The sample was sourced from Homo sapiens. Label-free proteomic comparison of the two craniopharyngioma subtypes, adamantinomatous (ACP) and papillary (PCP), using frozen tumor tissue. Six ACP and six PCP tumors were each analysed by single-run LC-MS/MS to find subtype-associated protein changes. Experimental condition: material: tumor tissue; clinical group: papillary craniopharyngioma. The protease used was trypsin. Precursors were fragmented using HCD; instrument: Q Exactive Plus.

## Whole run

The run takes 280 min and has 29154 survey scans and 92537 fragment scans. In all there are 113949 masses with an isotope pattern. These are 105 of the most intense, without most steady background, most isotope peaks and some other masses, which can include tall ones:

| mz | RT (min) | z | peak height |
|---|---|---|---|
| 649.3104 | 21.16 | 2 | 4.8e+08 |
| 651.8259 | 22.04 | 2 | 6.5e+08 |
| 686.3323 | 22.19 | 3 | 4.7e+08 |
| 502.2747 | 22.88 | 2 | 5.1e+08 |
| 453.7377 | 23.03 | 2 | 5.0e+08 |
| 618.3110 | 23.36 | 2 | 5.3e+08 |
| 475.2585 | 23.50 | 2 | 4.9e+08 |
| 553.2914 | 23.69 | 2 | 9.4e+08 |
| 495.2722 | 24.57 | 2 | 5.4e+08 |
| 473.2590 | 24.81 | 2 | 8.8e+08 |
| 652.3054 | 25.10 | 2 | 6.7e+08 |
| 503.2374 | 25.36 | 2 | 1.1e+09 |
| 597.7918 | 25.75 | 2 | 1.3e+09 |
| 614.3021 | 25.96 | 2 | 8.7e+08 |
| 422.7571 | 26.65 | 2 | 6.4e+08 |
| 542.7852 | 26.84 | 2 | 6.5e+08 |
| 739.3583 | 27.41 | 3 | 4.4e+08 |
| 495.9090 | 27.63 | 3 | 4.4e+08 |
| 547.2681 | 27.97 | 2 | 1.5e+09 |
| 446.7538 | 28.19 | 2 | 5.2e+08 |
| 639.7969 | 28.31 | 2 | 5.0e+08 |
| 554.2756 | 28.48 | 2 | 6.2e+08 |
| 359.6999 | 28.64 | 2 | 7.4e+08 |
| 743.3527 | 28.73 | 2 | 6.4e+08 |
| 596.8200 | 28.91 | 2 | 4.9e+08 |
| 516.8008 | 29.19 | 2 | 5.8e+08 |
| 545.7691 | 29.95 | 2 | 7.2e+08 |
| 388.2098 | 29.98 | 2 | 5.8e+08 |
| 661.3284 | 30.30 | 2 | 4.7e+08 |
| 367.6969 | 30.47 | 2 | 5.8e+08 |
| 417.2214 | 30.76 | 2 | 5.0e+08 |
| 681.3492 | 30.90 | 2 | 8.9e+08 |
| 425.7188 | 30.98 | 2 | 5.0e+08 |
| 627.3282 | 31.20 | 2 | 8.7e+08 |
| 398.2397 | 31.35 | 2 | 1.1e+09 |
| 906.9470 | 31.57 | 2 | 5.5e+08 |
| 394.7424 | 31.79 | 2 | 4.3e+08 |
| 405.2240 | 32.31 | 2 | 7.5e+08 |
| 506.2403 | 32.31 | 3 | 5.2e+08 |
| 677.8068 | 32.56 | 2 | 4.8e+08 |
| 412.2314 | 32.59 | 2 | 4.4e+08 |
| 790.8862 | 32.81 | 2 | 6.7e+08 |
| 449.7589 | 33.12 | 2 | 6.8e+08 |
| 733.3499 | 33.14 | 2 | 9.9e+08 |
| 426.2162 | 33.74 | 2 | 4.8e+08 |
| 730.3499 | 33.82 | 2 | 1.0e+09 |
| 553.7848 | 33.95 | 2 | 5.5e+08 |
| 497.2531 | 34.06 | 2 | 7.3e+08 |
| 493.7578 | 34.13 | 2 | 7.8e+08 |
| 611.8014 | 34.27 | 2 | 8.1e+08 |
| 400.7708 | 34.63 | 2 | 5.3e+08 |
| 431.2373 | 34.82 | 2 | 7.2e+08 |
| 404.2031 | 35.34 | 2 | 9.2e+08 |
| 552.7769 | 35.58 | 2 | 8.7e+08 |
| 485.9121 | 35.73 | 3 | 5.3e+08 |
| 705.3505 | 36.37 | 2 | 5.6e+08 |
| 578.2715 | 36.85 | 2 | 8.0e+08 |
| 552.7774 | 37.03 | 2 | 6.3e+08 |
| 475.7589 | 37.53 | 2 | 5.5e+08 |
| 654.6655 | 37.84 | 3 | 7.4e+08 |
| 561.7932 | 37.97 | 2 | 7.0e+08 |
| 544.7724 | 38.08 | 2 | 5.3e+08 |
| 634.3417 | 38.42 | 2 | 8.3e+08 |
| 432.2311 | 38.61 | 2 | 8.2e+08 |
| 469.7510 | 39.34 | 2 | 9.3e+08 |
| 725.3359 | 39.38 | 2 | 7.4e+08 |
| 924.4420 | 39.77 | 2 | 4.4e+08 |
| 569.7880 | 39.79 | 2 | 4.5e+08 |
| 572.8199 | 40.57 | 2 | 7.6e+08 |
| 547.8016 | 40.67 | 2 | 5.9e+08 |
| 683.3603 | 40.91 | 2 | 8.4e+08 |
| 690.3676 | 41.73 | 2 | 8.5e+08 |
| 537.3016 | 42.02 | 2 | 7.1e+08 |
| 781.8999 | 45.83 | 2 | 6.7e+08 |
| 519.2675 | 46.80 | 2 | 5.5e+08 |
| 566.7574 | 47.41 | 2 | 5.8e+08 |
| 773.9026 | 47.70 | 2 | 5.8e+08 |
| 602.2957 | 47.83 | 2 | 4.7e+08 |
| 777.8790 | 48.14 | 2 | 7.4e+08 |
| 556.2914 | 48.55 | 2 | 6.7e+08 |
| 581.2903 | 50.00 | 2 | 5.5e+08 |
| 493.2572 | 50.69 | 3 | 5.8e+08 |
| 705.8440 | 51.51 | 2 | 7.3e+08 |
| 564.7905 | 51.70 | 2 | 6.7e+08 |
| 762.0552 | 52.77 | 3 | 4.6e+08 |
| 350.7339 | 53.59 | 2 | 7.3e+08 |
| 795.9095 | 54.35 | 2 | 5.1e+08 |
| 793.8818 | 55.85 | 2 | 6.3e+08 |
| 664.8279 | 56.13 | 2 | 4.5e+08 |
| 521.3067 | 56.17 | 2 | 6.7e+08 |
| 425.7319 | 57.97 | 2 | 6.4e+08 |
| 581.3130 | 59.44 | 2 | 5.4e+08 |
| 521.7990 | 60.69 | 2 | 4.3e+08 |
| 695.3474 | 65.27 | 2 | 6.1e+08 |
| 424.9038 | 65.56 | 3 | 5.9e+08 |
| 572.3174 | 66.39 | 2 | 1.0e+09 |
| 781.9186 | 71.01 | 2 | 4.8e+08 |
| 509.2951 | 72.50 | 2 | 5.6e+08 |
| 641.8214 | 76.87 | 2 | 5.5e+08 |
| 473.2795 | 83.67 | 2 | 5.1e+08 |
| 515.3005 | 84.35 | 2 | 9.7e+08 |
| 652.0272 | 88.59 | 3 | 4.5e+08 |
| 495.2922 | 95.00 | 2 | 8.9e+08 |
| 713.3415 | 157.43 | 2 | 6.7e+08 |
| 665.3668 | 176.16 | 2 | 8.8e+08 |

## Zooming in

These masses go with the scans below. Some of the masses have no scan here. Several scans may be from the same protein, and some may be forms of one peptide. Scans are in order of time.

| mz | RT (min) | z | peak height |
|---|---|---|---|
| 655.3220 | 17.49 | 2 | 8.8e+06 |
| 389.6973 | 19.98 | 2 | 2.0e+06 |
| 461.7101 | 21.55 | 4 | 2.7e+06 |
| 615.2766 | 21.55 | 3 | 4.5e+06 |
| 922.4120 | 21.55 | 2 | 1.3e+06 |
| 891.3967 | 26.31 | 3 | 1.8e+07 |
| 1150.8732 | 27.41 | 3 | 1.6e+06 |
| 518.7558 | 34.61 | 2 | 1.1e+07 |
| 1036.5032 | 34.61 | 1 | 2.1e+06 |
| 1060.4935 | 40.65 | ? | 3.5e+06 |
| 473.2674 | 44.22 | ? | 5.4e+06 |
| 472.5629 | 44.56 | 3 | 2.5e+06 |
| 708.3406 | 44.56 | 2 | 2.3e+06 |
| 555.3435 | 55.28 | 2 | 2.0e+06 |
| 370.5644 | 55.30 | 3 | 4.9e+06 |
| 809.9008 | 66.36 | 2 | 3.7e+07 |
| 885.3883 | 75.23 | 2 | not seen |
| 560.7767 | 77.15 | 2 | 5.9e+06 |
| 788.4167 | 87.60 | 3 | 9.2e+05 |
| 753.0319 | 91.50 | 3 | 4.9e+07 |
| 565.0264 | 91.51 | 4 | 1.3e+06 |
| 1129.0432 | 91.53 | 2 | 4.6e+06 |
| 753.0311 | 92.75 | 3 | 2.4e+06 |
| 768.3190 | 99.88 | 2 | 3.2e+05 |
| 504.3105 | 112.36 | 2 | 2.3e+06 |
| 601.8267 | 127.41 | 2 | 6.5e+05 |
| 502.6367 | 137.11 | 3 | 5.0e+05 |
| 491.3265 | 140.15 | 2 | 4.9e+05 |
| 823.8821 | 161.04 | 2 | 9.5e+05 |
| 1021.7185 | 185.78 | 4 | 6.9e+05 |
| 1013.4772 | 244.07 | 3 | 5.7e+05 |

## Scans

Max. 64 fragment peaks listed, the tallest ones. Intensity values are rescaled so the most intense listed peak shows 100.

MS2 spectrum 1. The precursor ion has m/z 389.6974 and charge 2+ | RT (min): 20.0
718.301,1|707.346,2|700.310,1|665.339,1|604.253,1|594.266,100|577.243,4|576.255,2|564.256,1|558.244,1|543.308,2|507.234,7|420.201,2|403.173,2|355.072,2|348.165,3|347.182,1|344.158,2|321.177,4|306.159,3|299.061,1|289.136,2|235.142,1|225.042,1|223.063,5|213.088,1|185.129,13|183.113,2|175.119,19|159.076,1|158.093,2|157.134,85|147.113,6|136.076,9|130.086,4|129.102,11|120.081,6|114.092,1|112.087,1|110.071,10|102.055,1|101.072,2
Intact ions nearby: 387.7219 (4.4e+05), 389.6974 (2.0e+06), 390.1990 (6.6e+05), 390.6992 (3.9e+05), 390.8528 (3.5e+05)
Peak assignments:
- y1 +R, 175.119
- y2 +M, 306.159
- y3 +N, 420.201
- y4 +S, 507.234
- y5 +S, 594.266
- y6 +I, 707.346
- b2 +AI, 185.129
- y1-NH3, 158.093
- y2-NH3, 289.136
- y3-NH3, 403.173
- y5-H2O, 576.255
- y5-NH3, 577.243
- a2, 157.134
- imm. R-NH3, 112.087
Assignment: AISSNMR - 0.99
Protein: Protein-glutamine gamma-glutamyltransferase K (TGM1, P22735)

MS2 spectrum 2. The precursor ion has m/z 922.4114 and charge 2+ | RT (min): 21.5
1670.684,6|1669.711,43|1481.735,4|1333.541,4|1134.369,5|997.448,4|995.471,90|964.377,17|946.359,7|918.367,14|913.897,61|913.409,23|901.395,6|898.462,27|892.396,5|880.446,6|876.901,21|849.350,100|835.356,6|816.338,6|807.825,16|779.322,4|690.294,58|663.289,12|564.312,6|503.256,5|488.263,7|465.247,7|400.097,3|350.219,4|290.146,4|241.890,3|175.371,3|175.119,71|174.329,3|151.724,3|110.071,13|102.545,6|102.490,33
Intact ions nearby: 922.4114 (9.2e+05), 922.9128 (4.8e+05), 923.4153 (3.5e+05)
Peak assignments:
- y1 +R, 175.119
- y2 +D, 290.146
- y4 +VN, 503.256
- y5 +C(cam), 663.289
- y7 +GE, 849.350
- y8 +N(deam), 964.377
- y11 2+ +VC(cam)R, 690.294
- y13 2+ +HD, 816.338
- b3 +VIH, 350.219
- b4 +D, 465.247
- b5 +V, 564.312
- b7 +C(cam)R, 880.446
- b8 +N(deam), 995.471
- b14, 1669.711
- b14 2+, 835.356
- y8-H2O, 946.359
- y13-NH3 2+, 807.825
- precursor-H2O 2+, 913.409
- precursor-NH3 2+, 913.897
- imm. H, 110.071
Assignment: VIHDVC(cam)RN(deam)GEC(cam)VNDR - 0.99
Protein: Fibrillin-1 (FBN1, P35555)

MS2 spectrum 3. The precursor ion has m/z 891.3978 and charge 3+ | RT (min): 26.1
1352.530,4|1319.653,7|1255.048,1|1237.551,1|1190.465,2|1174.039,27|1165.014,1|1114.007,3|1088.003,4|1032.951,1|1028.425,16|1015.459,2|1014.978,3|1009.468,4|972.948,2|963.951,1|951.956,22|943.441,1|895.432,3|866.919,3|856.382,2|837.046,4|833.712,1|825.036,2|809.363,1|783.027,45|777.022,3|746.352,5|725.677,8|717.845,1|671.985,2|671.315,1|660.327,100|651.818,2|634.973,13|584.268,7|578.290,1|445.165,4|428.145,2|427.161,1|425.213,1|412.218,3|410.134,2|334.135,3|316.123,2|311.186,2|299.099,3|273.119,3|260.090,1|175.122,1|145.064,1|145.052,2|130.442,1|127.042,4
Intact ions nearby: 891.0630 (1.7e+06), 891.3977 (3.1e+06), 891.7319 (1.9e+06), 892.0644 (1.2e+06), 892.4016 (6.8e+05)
Peak assignments:
- y1 +R, 175.122
- y15 2+, 943.441
- b13 2+, 809.363
Assignment: THHHLC(cam)C(cam)RHPPSPTRDEC(cam)FAR picked at isotope +1 - 0.60
Protein: Extracellular matrix protein 1 (ECM1, Q16610), if the peptide is right

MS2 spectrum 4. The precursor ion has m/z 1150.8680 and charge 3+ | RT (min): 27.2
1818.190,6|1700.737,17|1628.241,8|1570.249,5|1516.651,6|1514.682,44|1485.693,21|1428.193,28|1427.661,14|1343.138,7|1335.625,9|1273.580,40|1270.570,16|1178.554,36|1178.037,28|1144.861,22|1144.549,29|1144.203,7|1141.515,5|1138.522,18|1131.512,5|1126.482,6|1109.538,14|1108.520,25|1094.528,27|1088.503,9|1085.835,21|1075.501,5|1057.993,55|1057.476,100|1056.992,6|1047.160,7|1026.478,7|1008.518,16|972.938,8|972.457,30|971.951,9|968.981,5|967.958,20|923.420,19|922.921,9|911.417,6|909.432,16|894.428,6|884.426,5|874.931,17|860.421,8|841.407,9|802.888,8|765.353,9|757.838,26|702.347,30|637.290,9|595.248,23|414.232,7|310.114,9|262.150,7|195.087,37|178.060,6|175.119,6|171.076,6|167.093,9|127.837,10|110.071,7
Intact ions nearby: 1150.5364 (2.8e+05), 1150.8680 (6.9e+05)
Peak assignments: none
Assignment: unassigned

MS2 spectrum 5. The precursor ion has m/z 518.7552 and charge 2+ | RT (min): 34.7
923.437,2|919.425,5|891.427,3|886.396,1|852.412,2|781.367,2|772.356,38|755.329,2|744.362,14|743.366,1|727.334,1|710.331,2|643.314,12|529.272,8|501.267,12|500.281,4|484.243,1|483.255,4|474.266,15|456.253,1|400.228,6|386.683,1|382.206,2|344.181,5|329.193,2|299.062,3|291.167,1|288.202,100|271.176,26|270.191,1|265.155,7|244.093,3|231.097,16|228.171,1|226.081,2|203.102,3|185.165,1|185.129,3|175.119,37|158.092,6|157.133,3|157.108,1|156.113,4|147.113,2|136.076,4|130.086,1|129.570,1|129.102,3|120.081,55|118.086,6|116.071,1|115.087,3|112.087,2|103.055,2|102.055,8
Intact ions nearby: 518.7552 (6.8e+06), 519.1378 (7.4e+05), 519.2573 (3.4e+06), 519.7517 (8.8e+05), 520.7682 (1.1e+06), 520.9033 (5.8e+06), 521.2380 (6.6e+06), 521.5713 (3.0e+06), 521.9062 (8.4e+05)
Peak assignments:
- y1 +V, 118.086
- y2 +F, 265.155
- b3 +RTA, 329.193
- b4 +A, 400.228
- b5 +E, 529.272
- b6 +N, 643.314
- b7 +E, 772.356
- b7 2+, 386.683
- b8 +F, 919.425
- b7-NH3, 755.329
- a7, 744.362
- a8, 891.427
- imm. E, 102.055
- imm. R-NH3, 112.087
- imm. F, 120.081
Assignment: RTAAENEFV - 0.99
Protein: Keratin, type II cytoskeletal 6A (KRT6A, P02538) (or a close relative)

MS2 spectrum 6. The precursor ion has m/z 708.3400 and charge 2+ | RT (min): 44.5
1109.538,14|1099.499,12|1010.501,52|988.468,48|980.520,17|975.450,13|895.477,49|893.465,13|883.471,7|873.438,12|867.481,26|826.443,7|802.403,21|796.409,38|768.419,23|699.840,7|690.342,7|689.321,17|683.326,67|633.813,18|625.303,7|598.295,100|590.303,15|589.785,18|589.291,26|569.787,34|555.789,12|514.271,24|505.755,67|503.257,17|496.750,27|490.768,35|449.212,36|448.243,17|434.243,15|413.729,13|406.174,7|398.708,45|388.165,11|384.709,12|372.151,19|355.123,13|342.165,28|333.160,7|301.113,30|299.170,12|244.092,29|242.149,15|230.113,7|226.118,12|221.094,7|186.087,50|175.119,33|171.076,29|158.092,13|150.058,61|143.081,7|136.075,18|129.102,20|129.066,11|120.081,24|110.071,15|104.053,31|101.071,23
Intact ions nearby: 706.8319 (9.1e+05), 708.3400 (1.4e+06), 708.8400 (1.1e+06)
Peak assignments:
- y1 +M, 150.058
- y2 +A, 221.094
- y4 +QG, 406.174
- b3 +EYR, 449.212
- b5 +PH, 683.326
- b6 +L, 796.409
- b6 2+, 398.708
- b7 +V, 895.477
- b7 2+, 448.243
- b8 +D, 1010.501
- b8 2+, 505.755
- b9 2+ +Q, 569.787
- b10 2+ +G, 598.295
- b11 2+ +A, 633.813
- y4-H2O, 388.165
- b8-H2O 2+, 496.750
- b10-H2O 2+, 589.291
- b10-NH3 2+, 589.785
- b11-NH3 2+, 625.303
- a6, 768.419
- a7, 867.481
- int GA, 129.066
- int QG-CO, 158.092
- int QG, 186.087
- int DQ, 244.092
- int DQG, 301.113
- int DQGA, 372.151
- imm. Q, 101.071
- imm. M, 104.053
- imm. H, 110.071
- imm. Y, 136.075
Assignment: EYRPHLVDQGAM - 0.99
Protein: Protein-glutamine gamma-glutamyltransferase K (TGM1, P22735)

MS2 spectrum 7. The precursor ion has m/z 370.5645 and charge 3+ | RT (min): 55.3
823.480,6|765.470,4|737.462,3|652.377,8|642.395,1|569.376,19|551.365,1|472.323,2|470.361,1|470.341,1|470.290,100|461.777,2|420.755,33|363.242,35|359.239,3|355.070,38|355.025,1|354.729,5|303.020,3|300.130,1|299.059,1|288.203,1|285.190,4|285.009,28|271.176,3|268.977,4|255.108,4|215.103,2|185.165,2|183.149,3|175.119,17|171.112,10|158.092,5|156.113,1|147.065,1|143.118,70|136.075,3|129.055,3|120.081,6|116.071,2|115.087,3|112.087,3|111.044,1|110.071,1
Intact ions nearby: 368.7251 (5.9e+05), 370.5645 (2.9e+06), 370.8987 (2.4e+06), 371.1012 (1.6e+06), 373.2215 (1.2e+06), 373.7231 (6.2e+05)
Peak assignments:
- y1 +R, 175.119
- y2 +L, 288.203
- y3 +A, 359.239
- y4 +L, 472.323
- y5 +P, 569.376
- y5 2+, 285.190
- y6 2+ +R, 363.242
- y7 2+ +D, 420.755
- y8 2+ +V, 470.290
- b2 +GL, 171.112
- y1-NH3, 158.092
- y2-NH3, 271.176
- y6-NH3 2+, 354.729
- y7-NH3, 823.480
- y8-NH3 2+, 461.777
- a2, 143.118
- int VD, 215.103
- imm. R-NH3, 112.087
Assignment: GLVDRPLALR - 0.99
Protein: Epiplakin (EPPK1, P58107)

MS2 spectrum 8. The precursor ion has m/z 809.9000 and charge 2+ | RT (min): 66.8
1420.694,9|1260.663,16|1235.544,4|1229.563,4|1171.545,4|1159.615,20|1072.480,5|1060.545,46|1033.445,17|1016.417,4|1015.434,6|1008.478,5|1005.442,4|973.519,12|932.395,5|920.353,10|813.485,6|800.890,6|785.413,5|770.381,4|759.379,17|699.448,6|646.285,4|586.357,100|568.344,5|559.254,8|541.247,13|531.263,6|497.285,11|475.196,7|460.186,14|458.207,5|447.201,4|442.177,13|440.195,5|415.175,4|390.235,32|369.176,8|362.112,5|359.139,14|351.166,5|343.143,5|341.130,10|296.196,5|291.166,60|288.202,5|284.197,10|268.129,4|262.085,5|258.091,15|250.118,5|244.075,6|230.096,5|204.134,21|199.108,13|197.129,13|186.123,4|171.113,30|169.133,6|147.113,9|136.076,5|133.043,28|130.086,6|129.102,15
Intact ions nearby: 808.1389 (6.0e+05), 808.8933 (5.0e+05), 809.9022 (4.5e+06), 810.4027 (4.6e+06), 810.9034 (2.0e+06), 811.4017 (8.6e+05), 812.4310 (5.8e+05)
Peak assignments:
- y1 +K, 147.113
- y2 +G, 204.134
- y3 +S, 291.166
- y4 +V, 390.235
- y6 +PV, 586.357
- y8 +NI, 813.485
- y9 +C(cam), 973.519
- y10 +S, 1060.545
- y11 +V, 1159.615
- y12 +T, 1260.663
- y13 +C(cam), 1420.694
- y14 2+ +P, 759.379
- b2 +TP, 199.108
- b3 +C(cam), 359.139
- b4 +T, 460.186
- b5 +V, 559.254
- b6 +S, 646.285
- b8 +C(cam)N, 920.353
- b9 +I, 1033.445
- b11 +PV, 1229.563
- y1-H2O, 129.102
- y1-NH3, 130.086
- y2-H2O, 186.123
- y6-H2O, 568.344
- b3-H2O, 341.130
- b4-H2O, 442.177
- b5-H2O, 541.247
- b9-H2O, 1015.434
- b9-NH3, 1016.417
- a2, 171.113
- a5, 531.263
- precursor-H2O 2+, 800.890
- int PV-CO, 169.133
- int PV, 197.129
- int PC(cam)-CO, 230.096
- int C(cam)T-H2O, 244.075
- int PC(cam), 258.091
- int C(cam)T, 262.085
- int PVV, 296.196
- int SC(cam)N, 362.112
- int PC(cam)TV, 458.207
- int SC(cam)NI, 475.196
- imm. C(cam), 133.043
Assignment: TPC(cam)TVSC(cam)NIPVVSGK - 0.99
Protein: Fibrinogen beta chain (FGB, P02675)

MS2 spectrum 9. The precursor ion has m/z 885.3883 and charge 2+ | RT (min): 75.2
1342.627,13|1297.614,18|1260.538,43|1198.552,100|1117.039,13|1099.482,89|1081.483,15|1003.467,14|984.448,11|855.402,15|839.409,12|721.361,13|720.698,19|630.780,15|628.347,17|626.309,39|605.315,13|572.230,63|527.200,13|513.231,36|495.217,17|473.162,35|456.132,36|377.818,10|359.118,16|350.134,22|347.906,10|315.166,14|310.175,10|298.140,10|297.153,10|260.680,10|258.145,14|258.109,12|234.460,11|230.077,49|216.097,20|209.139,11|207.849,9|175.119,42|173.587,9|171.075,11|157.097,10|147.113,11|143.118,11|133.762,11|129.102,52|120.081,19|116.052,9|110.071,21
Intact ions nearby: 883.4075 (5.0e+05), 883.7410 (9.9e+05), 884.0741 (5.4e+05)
Peak assignments:
- y1 +K, 147.113
- y5, 605.315
- y7 +YS, 855.402
- y8 +E, 984.448
- y9 +N(deam), 1099.482
- y10 +V, 1198.552
- y11 +V, 1297.614
- b2 +DN, 230.077
- b3 +E, 359.118
- b4 +N, 473.162
- b5 +V, 572.230
- y1-H2O, 129.102
- y2-H2O, 258.145
- y9-H2O, 1081.483
- b4-NH3, 456.132
Assignment: DNENVVN(deam)EYSSELEK - 0.99
Protein: Fibrinogen beta chain (FGB, P02675)

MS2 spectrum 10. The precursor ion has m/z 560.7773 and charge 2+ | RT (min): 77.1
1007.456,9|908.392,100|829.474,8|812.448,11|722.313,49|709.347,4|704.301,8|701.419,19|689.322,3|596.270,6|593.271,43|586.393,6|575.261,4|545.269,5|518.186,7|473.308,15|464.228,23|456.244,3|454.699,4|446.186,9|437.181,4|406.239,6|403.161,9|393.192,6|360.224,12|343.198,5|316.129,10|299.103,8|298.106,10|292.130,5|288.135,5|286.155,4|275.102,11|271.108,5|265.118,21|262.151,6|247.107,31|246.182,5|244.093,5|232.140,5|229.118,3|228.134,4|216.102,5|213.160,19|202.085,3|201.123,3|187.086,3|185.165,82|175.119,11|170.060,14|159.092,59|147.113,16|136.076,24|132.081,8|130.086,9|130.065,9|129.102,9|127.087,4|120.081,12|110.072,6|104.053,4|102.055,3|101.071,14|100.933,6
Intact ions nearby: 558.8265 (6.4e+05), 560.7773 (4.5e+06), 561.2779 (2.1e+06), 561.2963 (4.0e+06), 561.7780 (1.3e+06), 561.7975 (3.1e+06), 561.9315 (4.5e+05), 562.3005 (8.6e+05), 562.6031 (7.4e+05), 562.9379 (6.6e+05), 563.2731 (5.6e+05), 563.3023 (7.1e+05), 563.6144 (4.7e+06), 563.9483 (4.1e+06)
Peak assignments:
- y1 +R, 175.119
- y2 +S, 262.151
- y3 +M, 393.192
- y4 +A, 464.228
- y5 +E, 593.271
- y6 +E, 722.313
- y7 +W, 908.392
- y7 2+, 454.699
- y8 +V, 1007.456
- b2 +LV, 213.160
- y5-H2O, 575.261
- y5-H2O 2+, 288.135
- y6-H2O, 704.301
- y7-NH3 2+, 446.186
- a2, 185.165
- int VW, 286.155
- int WE, 316.129
- imm. E, 102.055
- imm. M, 104.053
- imm. W, 159.092
Assignment: LVWEEAMSR - 0.99
Protein: Extracellular matrix protein 1 (ECM1, Q16610)
Further peaks fit a co-eluting peptide: EYQDLLNVK (2+, m/z 561.30): y1 147.113, y2 246.182, y3 360.224, y4 473.308, y5 586.393, y6 701.419, y7 829.474

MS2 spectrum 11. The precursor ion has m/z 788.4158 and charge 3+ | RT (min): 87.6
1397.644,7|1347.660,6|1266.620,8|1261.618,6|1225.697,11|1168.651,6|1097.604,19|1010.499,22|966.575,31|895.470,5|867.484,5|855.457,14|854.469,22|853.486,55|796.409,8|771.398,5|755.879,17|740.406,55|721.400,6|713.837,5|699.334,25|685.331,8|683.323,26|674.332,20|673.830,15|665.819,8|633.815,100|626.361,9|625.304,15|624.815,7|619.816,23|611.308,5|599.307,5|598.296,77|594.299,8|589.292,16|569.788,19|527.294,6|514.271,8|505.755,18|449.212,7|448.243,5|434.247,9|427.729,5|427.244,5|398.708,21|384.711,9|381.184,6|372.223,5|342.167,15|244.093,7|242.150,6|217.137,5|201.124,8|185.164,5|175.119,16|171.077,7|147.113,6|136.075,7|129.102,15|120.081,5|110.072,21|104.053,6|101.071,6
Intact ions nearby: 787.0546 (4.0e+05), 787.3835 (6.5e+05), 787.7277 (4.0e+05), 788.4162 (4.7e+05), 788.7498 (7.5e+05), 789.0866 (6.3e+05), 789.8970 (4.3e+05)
Compared with scan 6, the neutral mass is about 947.56 Da heavier. Recurring here: that scan's b6 2+, b7, b7 2+, b8, b8 2+, b9 2+, b10 2+ and b11 2+. Shifted by that mass: scan 6's y1 to 1097.604 (y10 here), y2 to 1168.651 (y11 here).
Peak assignments:
- y1 +K, 147.113
- y5, 527.294
- y6 +V, 626.361
- y7 +N, 740.406
- y8 +L, 853.486
- y8 2+, 427.244
- y9 +L, 966.575
- y10 +M, 1097.604
- y11 +A, 1168.651
- b3 +EYR, 449.212
- b5 +PH, 683.323
- b5 2+, 342.167
- b6 +L, 796.409
- b6 2+, 398.708
- b7 +V, 895.470
- b7 2+, 448.243
- b8 +D, 1010.499
- b8 2+, 505.755
- b9 2+ +Q, 569.788
- b10 2+ +G, 598.296
- b11 +A, 1266.620
- b11 2+, 633.815
- b12 +M, 1397.644
- b12 2+, 699.334
- b13 2+ +L, 755.879
- y1-H2O, 129.102
- b10-H2O 2+, 589.292
- b11-H2O 2+, 624.815
- b11-NH3 2+, 625.304
- a7, 867.484
- int DQ, 244.093
- imm. Q, 101.071
- imm. M, 104.053
- imm. H, 110.072
- imm. Y, 136.075
Assignment: EYRPHLVDQGAMLLNVSGHVK - 0.99
Protein: Protein-glutamine gamma-glutamyltransferase K (TGM1, P22735)

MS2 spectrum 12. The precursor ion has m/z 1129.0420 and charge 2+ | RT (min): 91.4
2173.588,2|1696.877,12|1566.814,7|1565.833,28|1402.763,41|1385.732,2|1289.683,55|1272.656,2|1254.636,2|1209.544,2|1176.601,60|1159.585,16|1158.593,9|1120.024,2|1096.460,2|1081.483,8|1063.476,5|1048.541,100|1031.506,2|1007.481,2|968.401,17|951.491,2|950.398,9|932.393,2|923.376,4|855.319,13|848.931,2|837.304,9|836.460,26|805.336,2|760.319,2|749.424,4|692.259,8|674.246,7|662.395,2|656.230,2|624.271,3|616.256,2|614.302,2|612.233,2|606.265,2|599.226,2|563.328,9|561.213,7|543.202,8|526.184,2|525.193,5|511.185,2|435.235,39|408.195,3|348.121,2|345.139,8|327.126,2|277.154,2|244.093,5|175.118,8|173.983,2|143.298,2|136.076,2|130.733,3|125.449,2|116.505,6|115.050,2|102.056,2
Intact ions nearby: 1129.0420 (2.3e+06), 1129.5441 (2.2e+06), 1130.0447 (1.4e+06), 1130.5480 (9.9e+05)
Peak assignments:
- y1 +R, 175.118
- y3 +PY, 435.235
- y4 +K, 563.328
- y5 +V, 662.395
- y6 +S, 749.424
- y7 +S, 836.460
- y8 +D, 951.491
- y9 +P, 1048.541
- y10 +Q, 1176.601
- y11 +I, 1289.683
- y12 +L, 1402.763
- y13 +Y, 1565.833
- y14 +M, 1696.877
- y14 2+, 848.931
- b2 +GG, 115.050
- b3 +E, 244.093
- b4 +T, 345.139
- b6 +SE, 561.213
- b7 +M, 692.259
- b8 +Y, 855.319
- b9 +L, 968.401
- b10 +I, 1081.483
- b11 +Q, 1209.544
- y9-NH3, 1031.506
- y10-H2O, 1158.593
- y10-NH3, 1159.585
- y11-NH3, 1272.656
- y12-NH3, 1385.732
- b4-H2O, 327.126
- b6-H2O, 543.202
- b7-H2O, 674.246
- b8-H2O, 837.304
- b9-H2O, 950.398
- b10-H2O, 1063.476
- precursor-H2O 2+, 1120.024
- int YL, 277.154
- int SEM, 348.121
- int MYL, 408.195
- int SEMY, 511.185
- imm. E, 102.056
- imm. Y, 136.076
Assignment: GGETSEMYLIQPDSSVKPYR - 0.99
Protein: Fibrinogen beta chain (FGB, P02675)

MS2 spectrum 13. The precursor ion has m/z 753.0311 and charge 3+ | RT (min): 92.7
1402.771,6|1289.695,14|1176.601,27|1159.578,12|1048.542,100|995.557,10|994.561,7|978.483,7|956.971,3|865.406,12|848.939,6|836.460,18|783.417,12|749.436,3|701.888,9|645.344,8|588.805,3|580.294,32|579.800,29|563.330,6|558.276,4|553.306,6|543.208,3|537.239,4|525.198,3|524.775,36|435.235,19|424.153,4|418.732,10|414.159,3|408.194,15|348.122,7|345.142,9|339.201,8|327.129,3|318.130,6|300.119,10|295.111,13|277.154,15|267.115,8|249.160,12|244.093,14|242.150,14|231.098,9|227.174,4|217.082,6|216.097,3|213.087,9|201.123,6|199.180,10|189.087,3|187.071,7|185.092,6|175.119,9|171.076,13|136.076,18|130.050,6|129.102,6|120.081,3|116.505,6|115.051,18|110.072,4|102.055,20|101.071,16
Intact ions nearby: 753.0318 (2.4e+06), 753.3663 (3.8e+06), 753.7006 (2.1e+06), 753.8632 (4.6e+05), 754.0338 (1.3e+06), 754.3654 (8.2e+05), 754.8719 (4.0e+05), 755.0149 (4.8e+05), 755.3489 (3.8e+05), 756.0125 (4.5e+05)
Same neutral mass as scan 12, in a different charge state. The peaks in common include scan 12's y4, y6, y7, y9, y10, y11, y12 and y14 2+.
Peak assignments:
- y1 +R, 175.119
- y3 +PY, 435.235
- y4 +K, 563.330
- y6 +SV, 749.436
- y7 +S, 836.460
- y7 2+, 418.732
- y9 +PD, 1048.542
- y9 2+, 524.775
- y10 +Q, 1176.601
- y10 2+, 588.805
- y11 +I, 1289.695
- y11 2+, 645.344
- y12 +L, 1402.771
- y12 2+, 701.888
- y13 2+ +Y, 783.417
- y14 2+ +M, 848.939
- y16 2+ +SE, 956.971
- b2 +GG, 115.051
- b3 +E, 244.093
- b4 +T, 345.142
- y10-NH3, 1159.578
- y10-H2O 2+, 579.800
- y10-NH3 2+, 580.294
- b4-H2O, 327.129
- b5-H2O, 414.159
- b6-H2O, 543.208
- a3, 216.097
- int TS-H2O, 171.076
- int PD-CO, 185.092
- int GE, 187.071
- int TS, 189.087
- int LI-CO, 199.180
- int PD, 213.087
- int SE, 217.082
- int LI, 227.174
- int ET, 231.098
- int IQ, 242.150
- int YL-CO, 249.160
- int MY-CO, 267.115
- int YL, 277.154
- int MY, 295.111
- int PDS, 300.119
- int ETS, 318.130
- int IQP, 339.201
- int SEM, 348.122
- int MYL, 408.194
- int EMY, 424.153
- int EMYL, 537.239
- imm. Q, 101.071
- imm. E, 102.055
- imm. Y, 136.076
Assignment: GGETSEMYLIQPDSSVKPYR - 0.99
Protein: Fibrinogen beta chain (FGB, P02675)

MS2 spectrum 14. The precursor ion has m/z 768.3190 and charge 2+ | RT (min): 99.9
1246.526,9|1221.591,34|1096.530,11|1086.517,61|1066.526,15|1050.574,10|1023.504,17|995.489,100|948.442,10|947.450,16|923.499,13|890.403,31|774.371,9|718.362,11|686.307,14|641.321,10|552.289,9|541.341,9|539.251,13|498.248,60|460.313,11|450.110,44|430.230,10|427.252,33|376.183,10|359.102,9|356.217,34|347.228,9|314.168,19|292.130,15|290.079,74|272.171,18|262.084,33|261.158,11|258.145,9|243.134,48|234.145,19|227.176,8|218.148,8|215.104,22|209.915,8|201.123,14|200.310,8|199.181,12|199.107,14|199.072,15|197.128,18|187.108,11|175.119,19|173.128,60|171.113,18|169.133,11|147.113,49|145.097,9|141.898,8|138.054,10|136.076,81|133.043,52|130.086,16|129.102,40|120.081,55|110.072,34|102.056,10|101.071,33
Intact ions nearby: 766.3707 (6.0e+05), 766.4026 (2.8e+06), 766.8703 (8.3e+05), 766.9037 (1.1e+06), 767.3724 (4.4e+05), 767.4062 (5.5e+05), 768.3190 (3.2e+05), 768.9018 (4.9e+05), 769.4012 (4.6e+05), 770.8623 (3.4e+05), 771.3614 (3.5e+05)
Peak assignments:
- y1 +K, 147.113
- y3 +ND, 376.183
- y4 +Y, 539.251
- y5 +F, 686.307
- y7 +GF, 890.403
- y9 +PV, 1086.517
- b2 +C(cam)E, 290.079
- b3 +C(cam), 450.110
- y1-H2O, 129.102
- y1-NH3, 130.086
- a1, 133.043
- a2, 262.084
- imm. E, 102.056
- imm. F, 120.081
- imm. Y, 136.076
Assignment: C(cam)EC(cam)PVGFFYNDK - 0.99
Protein: Fibrillin-1 (FBN1, P35555)

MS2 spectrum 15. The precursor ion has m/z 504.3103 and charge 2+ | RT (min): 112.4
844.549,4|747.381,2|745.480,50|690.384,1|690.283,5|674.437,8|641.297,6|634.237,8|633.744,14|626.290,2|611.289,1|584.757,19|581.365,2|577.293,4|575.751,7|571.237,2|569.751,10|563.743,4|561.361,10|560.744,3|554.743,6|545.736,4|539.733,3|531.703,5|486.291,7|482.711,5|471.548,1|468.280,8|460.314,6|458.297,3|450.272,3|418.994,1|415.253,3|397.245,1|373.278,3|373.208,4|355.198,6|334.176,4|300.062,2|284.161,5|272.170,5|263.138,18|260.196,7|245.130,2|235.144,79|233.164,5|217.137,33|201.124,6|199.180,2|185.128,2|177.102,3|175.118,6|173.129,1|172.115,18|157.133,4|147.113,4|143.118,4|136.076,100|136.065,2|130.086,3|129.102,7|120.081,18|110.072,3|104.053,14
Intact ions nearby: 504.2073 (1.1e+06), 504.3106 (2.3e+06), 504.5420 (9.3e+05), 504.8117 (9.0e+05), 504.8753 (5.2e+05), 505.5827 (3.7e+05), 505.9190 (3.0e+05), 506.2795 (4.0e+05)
Peak assignments:
- y1 +K, 147.113
- y2 +L, 260.196
- y3 +L, 373.278
- y4 +S, 460.314
- y5 +T, 561.361
- y6 +L, 674.437
- y7 +A, 745.480
- y8 +V, 844.549
- b2 +YV, 263.138
- b3 +A, 334.176
- y1-H2O, 129.102
- y1-NH3, 130.086
- b2-H2O, 245.130
- a2, 235.144
- int AL-CO, 157.133
- int SL-CO, 173.129
- int AL, 185.128
- int SL, 201.124
- int ALTS, 373.208
- int LTSL, 415.253
- imm. Y, 136.076
Assignment: YVALTSLLK - 0.99
Protein: AP-1 complex subunit gamma-1 (AP1G1, O43747)

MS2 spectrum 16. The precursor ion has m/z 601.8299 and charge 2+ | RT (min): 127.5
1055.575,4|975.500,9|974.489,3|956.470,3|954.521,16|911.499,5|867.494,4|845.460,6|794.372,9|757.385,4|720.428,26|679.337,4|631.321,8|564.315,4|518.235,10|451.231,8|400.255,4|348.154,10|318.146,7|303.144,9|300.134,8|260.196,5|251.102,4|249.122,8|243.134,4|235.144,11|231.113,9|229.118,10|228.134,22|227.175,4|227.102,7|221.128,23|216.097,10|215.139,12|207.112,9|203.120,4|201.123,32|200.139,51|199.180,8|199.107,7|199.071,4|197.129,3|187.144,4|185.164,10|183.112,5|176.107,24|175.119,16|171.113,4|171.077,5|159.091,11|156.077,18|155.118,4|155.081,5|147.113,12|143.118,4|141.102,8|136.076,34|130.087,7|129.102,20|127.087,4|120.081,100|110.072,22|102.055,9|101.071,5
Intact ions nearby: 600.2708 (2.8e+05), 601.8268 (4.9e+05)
Peak assignments:
- y1 +K, 147.113
- y2 +L, 260.196
- y6, 720.428
- y7 +F, 867.494
- y8 +S, 954.521
- y9 +T, 1055.575
- b2 +FT, 249.122
- y1-H2O, 129.102
- y1-NH3, 130.087
- b2-H2O, 231.113
- b3-H2O, 318.146
- a2, 221.128
- int PSY, 348.154
- imm. F, 120.081
- imm. Y, 136.076
Assignment: FTSFPSYLLK - 0.90
Protein: Leucine-rich repeat serine/threonine-protein kinase 2 (LRRK2, Q5S007)

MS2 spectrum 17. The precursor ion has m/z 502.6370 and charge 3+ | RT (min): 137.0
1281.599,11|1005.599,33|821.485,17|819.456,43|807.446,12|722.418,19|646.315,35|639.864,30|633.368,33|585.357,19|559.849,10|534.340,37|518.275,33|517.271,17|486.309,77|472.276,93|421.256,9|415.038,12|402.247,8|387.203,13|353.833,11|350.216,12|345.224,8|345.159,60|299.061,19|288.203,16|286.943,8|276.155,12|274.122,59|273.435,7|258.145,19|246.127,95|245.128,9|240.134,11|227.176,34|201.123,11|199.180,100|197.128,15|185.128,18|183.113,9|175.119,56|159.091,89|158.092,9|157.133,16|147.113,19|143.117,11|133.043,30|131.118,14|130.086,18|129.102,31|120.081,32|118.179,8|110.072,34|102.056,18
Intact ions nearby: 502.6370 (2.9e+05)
Peak assignments:
- y1 +K, 147.113
- y2 +E, 276.155
- y4 +PV, 472.276
- y5 +L, 585.357
- y6 +H, 722.418
- y7 +V, 821.485
- y9 +AL, 1005.599
- y10 2+ +L, 559.849
- y11 2+ +C(cam), 639.864
- b2 +IL, 227.176
- b3 +C(cam), 387.203
- y1-H2O, 129.102
- y1-NH3, 130.086
- y2-H2O, 258.145
- a2, 199.180
- int C(cam)LA, 345.159
- int LVH, 350.216
- int ALVH, 421.256
- imm. E, 102.056
- imm. H, 110.072
- imm. C(cam), 133.043
Assignment: ILC(cam)LALVHLPVEK picked at isotope +1 - 0.99
Protein: Leucine-rich repeat serine/threonine-protein kinase 2 (LRRK2, Q5S007)

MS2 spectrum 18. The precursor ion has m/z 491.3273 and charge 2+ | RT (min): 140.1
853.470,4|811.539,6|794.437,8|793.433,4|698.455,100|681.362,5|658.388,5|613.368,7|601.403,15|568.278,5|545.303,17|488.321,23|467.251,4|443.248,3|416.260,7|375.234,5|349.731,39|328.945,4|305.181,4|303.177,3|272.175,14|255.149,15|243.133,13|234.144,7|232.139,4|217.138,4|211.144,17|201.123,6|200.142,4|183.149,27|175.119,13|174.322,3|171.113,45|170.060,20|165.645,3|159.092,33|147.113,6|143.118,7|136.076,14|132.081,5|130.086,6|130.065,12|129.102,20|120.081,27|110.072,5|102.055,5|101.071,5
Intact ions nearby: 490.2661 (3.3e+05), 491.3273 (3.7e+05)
Peak assignments:
- y1 +R, 175.119
- y3 +SI, 375.234
- y4 +L, 488.321
- y5 +L, 601.403
- y6 +P, 698.455
- y6 2+, 349.731
- y7 +I, 811.539
- b2 +VA, 171.113
- a2, 143.118
- int IP-CO, 183.149
- int LS, 201.123
- int IP, 211.144
Assignment: VAIPLLSIR - 0.99
Protein: Multiple C2 and transmembrane domain-containing protein 2 (MCTP2, Q6DN12)

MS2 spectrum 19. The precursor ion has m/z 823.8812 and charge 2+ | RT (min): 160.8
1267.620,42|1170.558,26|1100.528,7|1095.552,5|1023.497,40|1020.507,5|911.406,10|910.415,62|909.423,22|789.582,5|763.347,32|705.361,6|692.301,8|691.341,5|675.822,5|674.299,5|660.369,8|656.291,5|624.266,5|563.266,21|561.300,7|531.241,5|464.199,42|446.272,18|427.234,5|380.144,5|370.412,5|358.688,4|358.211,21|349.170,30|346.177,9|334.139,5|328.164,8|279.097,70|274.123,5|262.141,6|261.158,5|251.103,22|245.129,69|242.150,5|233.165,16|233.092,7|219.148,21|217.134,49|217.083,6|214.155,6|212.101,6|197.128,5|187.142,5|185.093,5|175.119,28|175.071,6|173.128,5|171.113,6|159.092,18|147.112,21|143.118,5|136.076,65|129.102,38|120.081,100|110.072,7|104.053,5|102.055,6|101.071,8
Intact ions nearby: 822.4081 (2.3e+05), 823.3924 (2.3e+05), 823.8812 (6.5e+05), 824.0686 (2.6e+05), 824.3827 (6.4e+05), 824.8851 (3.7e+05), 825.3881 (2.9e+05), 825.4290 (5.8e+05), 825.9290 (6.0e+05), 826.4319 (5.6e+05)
Peak assignments:
- y1 +K, 147.112
- y2 +D, 262.141
- y3 +S, 349.170
- y4 +N(deam), 464.199
- y5 +V, 563.266
- y7 +AE, 763.347
- y8 +F, 910.415
- y9 +I, 1023.497
- y10 +F, 1170.558
- y11 +P, 1267.620
- b2 +YD, 279.097
- b3 +T, 380.144
- b5 +PF, 624.266
- y1-H2O, 129.102
- y6-H2O, 674.299
- a2, 251.103
- int DT, 217.083
- int PF-CO, 217.134
- int FI-CO, 233.165
- int PF, 245.129
- int FI, 261.158
- int TPF-H2O, 328.164
- int TPF, 346.177
- int PFI, 358.211
- int PFIFAE, 705.361
- imm. E, 102.055
- imm. F, 120.081
- imm. Y, 136.076
Assignment: YDTPFIFAEVN(deam)SDK - 0.99
Protein: Protein-glutamine gamma-glutamyltransferase K (TGM1, P22735)

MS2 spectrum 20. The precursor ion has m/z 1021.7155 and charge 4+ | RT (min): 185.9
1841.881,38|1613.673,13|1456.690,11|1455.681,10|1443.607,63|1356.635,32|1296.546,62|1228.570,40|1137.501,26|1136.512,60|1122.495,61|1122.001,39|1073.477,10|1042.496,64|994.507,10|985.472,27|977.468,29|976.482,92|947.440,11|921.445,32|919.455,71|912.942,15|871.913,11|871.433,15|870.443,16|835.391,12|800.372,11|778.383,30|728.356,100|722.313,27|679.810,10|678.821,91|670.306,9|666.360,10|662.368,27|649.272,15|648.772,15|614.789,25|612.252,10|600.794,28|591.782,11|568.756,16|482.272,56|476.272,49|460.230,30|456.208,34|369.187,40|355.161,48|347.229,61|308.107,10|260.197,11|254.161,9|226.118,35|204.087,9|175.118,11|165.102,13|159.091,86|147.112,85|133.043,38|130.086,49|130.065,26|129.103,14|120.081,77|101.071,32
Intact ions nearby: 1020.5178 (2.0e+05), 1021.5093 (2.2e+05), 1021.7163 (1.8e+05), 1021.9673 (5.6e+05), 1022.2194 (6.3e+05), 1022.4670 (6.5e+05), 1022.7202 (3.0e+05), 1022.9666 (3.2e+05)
Peak assignments:
- y1 +K, 147.112
- y2 +I, 260.197
- y3 +S, 347.229
- y4 +E, 476.272
- y6 +SV, 662.368
- y8 +PC(cam), 919.455
- y8 2+, 460.230
- y9 +G, 976.482
- y10 +C(cam), 1136.512
- y10 2+, 568.756
- y11 +C(cam), 1296.546
- y11 2+, 648.772
- y12 +F, 1443.607
- y12 2+, 722.313
- y19 2+, 1073.477
- y20 2+ +P, 1122.001
- b2 +RP, 254.161
- b3 +D, 369.187
- b4 +L, 482.272
- b6 +PS, 666.360
- b8 +GF, 870.443
- b9 +D, 985.472
- b10 +G, 1042.496
- b11 +W, 1228.570
- b11 2+, 614.789
- b12 +Q, 1356.635
- b12 2+, 678.821
- b13 +V, 1455.681
- b13 2+, 728.356
- b15 2+ +VD, 835.391
- b17 +AT, 1841.881
- b17 2+, 921.445
- y1-H2O, 129.103
- y1-NH3, 130.086
- b12-NH3 2+, 670.306
- b17-NH3 2+, 912.942
- int PQ, 226.118
- int FC(cam), 308.107
- int PQE, 355.161
- int TPQE, 456.208
- imm. Q, 101.071
- imm. F, 120.081
- imm. C(cam), 133.043
- imm. W, 159.091
- y11 2+ isotope, 649.272
- y20 2+ isotope, 1122.495
- b13 isotope, 1456.690
Assignment: RPDLPSGFDGWQVVDATPQETSSGIFC(cam)C(cam)GPC(cam)SVESIK - 0.99
Protein: Protein-glutamine gamma-glutamyltransferase K (TGM1, P22735)

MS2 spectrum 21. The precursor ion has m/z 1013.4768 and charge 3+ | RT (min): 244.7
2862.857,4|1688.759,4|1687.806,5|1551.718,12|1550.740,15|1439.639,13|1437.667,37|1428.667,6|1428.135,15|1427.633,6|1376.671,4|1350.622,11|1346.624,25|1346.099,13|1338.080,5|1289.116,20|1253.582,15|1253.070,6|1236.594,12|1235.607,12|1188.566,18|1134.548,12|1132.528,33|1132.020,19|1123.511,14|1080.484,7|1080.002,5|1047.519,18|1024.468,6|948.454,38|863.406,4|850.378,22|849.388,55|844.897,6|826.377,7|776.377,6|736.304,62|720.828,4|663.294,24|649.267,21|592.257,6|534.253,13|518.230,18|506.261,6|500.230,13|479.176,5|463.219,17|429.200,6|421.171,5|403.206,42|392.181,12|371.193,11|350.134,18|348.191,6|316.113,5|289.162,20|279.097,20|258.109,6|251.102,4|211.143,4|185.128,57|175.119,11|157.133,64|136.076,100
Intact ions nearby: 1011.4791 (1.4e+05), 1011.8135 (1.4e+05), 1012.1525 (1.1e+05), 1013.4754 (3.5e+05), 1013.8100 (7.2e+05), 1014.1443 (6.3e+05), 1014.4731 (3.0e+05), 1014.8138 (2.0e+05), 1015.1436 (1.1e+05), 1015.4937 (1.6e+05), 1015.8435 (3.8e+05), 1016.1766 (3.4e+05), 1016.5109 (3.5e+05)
Peak assignments:
- y1 +R, 175.119
- y2 +N, 289.162
- y3 +N, 403.206
- y4 +D, 518.230
- y5 +M, 649.267
- y6 +S, 736.304
- y7 +L, 849.388
- y8 +V, 948.454
- y9 +V, 1047.519
- y10 +S, 1134.548
- y11 +T, 1235.607
- y12 +D, 1350.622
- y13 +S, 1437.667
- y14 +I, 1550.740
- y15 +H, 1687.806
- y18 2+ +MQT, 1024.468
- y20 2+ +SQ, 1132.020
- y21 2+ +L, 1188.566
- y22 2+ +E, 1253.070
- y24 2+ +DA, 1346.099
- y25 2+ +Y, 1427.633
- b2 +AL, 185.128
- b3 +Y, 348.191
- b4 +D, 463.219
- b5 +A, 534.253
- b6 +E, 663.294
- b7 +L, 776.377
- b8 +S, 863.406
- b15 2+, 844.897
- y4-H2O, 500.230
- y4-NH3 2+, 251.102
- y19-NH3 2+, 1080.002
- y20-NH3 2+, 1123.511
- a2, 157.133
- a5, 506.261
- int YD, 279.097
- int DAE, 316.113
- int YDA, 350.134
- int LYD, 392.181
- int DAEL, 429.200
- int YDAE, 479.176
- imm. Y, 136.076
- y20 2+ isotope, 1132.528
- y22 2+ isotope, 1253.582
- y25 2+ isotope, 1428.135
Assignment: ALYDAELSQMQTHISDTSVVLSMDNNR - 0.99
Protein: Keratin, type II cytoskeletal 6A (KRT6A, P02538) (or a close relative)

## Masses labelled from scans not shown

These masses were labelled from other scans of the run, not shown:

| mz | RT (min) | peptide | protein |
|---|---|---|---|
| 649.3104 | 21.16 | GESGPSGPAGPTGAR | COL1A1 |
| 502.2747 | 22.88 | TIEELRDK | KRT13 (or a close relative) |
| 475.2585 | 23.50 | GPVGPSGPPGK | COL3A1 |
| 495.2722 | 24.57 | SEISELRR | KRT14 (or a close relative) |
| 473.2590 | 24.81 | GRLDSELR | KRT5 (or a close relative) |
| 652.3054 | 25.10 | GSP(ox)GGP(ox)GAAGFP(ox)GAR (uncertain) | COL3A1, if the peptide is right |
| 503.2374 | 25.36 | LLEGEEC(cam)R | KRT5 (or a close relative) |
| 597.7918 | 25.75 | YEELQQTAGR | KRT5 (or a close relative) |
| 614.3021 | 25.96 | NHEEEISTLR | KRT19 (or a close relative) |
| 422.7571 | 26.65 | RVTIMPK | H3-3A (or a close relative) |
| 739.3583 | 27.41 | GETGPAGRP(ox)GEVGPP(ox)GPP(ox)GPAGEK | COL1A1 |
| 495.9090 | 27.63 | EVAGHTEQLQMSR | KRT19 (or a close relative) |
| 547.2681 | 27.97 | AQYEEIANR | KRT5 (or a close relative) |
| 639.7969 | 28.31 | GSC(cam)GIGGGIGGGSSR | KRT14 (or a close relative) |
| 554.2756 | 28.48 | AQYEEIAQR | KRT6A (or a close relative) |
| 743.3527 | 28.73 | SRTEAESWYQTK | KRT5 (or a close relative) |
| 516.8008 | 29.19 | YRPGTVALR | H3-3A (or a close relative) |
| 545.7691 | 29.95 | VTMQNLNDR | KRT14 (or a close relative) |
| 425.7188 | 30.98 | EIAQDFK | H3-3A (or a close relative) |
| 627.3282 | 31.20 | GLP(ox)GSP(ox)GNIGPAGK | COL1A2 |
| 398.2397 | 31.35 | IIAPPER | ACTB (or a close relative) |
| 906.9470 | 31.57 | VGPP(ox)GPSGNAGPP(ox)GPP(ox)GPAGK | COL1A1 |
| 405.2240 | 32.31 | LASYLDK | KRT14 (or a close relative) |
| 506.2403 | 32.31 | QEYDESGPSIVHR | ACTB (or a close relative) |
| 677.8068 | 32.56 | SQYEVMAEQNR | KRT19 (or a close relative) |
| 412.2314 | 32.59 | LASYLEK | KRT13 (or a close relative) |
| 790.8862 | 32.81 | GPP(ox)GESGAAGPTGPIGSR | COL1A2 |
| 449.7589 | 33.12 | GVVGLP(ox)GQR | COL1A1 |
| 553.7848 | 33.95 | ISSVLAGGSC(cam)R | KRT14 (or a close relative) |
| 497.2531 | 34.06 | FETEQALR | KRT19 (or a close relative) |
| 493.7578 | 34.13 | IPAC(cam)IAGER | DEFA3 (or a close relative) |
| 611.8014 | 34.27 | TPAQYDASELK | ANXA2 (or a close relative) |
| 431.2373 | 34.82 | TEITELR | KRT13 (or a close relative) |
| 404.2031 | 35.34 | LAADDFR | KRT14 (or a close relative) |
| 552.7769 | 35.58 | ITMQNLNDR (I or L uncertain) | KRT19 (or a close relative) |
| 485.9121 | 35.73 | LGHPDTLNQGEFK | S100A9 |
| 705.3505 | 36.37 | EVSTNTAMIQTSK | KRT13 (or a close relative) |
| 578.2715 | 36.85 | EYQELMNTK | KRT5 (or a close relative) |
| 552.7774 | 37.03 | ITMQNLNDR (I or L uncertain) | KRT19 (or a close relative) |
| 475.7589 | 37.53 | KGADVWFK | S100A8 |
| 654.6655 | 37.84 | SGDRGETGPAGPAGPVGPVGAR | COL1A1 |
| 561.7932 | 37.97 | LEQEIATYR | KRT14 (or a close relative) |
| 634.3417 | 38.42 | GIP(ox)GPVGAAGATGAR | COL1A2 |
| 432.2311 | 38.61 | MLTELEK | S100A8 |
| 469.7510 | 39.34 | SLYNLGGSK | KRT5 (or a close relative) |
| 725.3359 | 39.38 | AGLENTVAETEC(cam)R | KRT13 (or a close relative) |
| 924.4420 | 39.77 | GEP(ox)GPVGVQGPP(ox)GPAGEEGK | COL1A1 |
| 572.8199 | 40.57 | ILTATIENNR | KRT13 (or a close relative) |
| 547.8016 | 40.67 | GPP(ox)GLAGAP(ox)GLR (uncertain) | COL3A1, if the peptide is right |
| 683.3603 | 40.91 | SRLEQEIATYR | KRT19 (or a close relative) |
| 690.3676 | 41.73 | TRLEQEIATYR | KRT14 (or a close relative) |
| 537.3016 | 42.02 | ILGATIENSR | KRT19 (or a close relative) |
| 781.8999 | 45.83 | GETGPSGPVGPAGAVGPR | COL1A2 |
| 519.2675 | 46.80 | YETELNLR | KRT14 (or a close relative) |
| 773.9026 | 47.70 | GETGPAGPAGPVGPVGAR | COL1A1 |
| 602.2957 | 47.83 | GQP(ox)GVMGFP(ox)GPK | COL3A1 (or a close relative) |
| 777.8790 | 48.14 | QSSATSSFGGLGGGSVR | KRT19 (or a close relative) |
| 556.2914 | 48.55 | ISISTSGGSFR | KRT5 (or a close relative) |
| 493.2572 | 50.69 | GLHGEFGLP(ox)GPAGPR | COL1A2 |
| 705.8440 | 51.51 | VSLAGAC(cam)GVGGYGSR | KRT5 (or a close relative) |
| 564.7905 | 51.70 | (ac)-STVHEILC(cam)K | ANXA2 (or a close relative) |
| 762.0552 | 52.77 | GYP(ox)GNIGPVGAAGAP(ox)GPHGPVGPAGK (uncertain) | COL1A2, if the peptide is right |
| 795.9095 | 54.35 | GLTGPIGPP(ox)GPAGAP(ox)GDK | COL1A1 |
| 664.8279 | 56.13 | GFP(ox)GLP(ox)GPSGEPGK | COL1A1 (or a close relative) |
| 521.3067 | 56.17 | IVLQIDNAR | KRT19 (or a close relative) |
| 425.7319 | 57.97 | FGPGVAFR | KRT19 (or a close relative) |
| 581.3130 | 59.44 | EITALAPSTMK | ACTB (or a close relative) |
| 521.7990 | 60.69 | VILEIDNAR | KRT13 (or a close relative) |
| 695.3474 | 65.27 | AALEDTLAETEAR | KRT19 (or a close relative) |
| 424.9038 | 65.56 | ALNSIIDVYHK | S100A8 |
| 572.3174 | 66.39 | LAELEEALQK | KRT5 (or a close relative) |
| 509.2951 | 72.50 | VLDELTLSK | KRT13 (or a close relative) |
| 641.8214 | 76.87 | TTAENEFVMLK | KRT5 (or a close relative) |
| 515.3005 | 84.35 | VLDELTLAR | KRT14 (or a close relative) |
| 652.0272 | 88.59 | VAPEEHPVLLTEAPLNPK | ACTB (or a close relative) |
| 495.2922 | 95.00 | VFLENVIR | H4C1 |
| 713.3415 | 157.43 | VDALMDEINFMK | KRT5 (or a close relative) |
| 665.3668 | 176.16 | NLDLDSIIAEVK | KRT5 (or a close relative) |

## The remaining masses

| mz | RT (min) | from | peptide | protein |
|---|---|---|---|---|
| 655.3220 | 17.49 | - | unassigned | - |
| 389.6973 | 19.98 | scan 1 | AISSNMR | TGM1 |
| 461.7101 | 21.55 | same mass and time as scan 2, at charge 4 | VIHDVC(cam)RN(deam)GEC(cam)VNDR | FBN1 |
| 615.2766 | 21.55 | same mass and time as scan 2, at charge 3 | VIHDVC(cam)RN(deam)GEC(cam)VNDR | FBN1 |
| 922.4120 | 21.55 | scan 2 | VIHDVC(cam)RN(deam)GEC(cam)VNDR | FBN1 |
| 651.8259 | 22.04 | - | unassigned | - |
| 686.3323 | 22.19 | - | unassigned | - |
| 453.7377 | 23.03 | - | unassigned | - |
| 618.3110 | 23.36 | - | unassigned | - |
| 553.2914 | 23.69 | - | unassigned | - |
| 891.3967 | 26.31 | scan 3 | THHHLC(cam)C(cam)RHPPSPTRDEC(cam)FAR picked at isotope +1 (uncertain) | ECM1, if the peptide is right |
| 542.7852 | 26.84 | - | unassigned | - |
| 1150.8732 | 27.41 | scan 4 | unassigned | - |
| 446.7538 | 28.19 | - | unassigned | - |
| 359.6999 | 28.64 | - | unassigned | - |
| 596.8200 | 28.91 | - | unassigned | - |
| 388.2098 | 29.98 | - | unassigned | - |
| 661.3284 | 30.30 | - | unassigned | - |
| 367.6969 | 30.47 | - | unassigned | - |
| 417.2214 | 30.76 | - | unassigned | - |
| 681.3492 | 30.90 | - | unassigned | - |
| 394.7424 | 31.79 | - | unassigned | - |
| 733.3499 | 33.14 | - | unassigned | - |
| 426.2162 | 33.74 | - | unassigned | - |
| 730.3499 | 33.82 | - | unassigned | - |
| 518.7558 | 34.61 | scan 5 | RTAAENEFV | KRT6A (or a close relative) |
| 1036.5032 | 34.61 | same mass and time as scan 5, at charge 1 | RTAAENEFV | KRT6A (or a close relative) |
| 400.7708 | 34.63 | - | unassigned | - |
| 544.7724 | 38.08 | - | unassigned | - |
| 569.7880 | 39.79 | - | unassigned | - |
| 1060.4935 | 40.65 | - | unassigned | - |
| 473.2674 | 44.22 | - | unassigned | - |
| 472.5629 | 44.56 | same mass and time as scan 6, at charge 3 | EYRPHLVDQGAM | TGM1 |
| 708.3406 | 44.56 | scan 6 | EYRPHLVDQGAM | TGM1 |
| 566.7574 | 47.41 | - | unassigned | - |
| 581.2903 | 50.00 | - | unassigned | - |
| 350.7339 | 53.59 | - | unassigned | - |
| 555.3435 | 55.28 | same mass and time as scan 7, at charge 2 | GLVDRPLALR | EPPK1 |
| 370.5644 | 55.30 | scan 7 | GLVDRPLALR | EPPK1 |
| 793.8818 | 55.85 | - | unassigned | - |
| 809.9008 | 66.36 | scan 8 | TPC(cam)TVSC(cam)NIPVVSGK | FGB |
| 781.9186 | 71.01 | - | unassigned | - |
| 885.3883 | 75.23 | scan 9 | DNENVVN(deam)EYSSELEK | FGB |
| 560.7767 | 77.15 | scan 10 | LVWEEAMSR | ECM1 |
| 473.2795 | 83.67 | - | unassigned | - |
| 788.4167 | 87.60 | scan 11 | EYRPHLVDQGAMLLNVSGHVK | TGM1 |
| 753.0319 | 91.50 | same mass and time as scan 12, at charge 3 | GGETSEMYLIQPDSSVKPYR | FGB |
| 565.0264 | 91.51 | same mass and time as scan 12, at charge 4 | GGETSEMYLIQPDSSVKPYR | FGB |
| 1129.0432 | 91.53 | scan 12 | GGETSEMYLIQPDSSVKPYR | FGB |
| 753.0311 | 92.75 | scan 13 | GGETSEMYLIQPDSSVKPYR | FGB |
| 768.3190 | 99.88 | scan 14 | C(cam)EC(cam)PVGFFYNDK | FBN1 |
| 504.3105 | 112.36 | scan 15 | YVALTSLLK | AP1G1 |
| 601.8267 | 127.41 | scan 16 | FTSFPSYLLK | LRRK2 |
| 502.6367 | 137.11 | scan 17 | ILC(cam)LALVHLPVEK picked at isotope +1 | LRRK2 |
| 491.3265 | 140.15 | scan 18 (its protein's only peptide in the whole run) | VAIPLLSIR | MCTP2 (rests on one peptide) |
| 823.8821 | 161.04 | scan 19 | YDTPFIFAEVN(deam)SDK | TGM1 |
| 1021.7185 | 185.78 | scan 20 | RPDLPSGFDGWQVVDATPQETSSGIFC(cam)C(cam)GPC(cam)SVESIK | TGM1 |
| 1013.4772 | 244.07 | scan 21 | ALYDAELSQMQTHISDTSVVLSMDNNR | KRT6A (or a close relative) |

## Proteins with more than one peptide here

- Scans 1, 6, 11, 19 and 20: 5 peptides of Protein-glutamine gamma-glutamyltransferase K (TGM1, P22735). These scans cover residues 445-481, 489-502, 531-537 and 654-674 of its 817 residues.
- Scans 2 and 14: 2 peptides of Fibrillin-1 (FBN1, P35555). These scans cover residues 1791-1802 and 2408-2422 of its 2871 residues.
- Scans 5 and 21: 2 peptides of Keratin, type II cytoskeletal 6A (KRT6A, P02538). These scans cover residues 260-268 and 300-326 of its 564 residues. Each could also come from a close relative.
- Scans 8, 9, 12 and 13: 3 peptides of Fibrinogen beta chain (FGB, P02675). These scans cover residues 164-178, 225-239 and 248-267 of its 491 residues.
- Scans 16 and 17: 2 peptides of Leucine-rich repeat serine/threonine-protein kinase 2 (LRRK2, Q5S007). These scans cover residues 1047-1056 and 2199-2211 of its 2527 residues.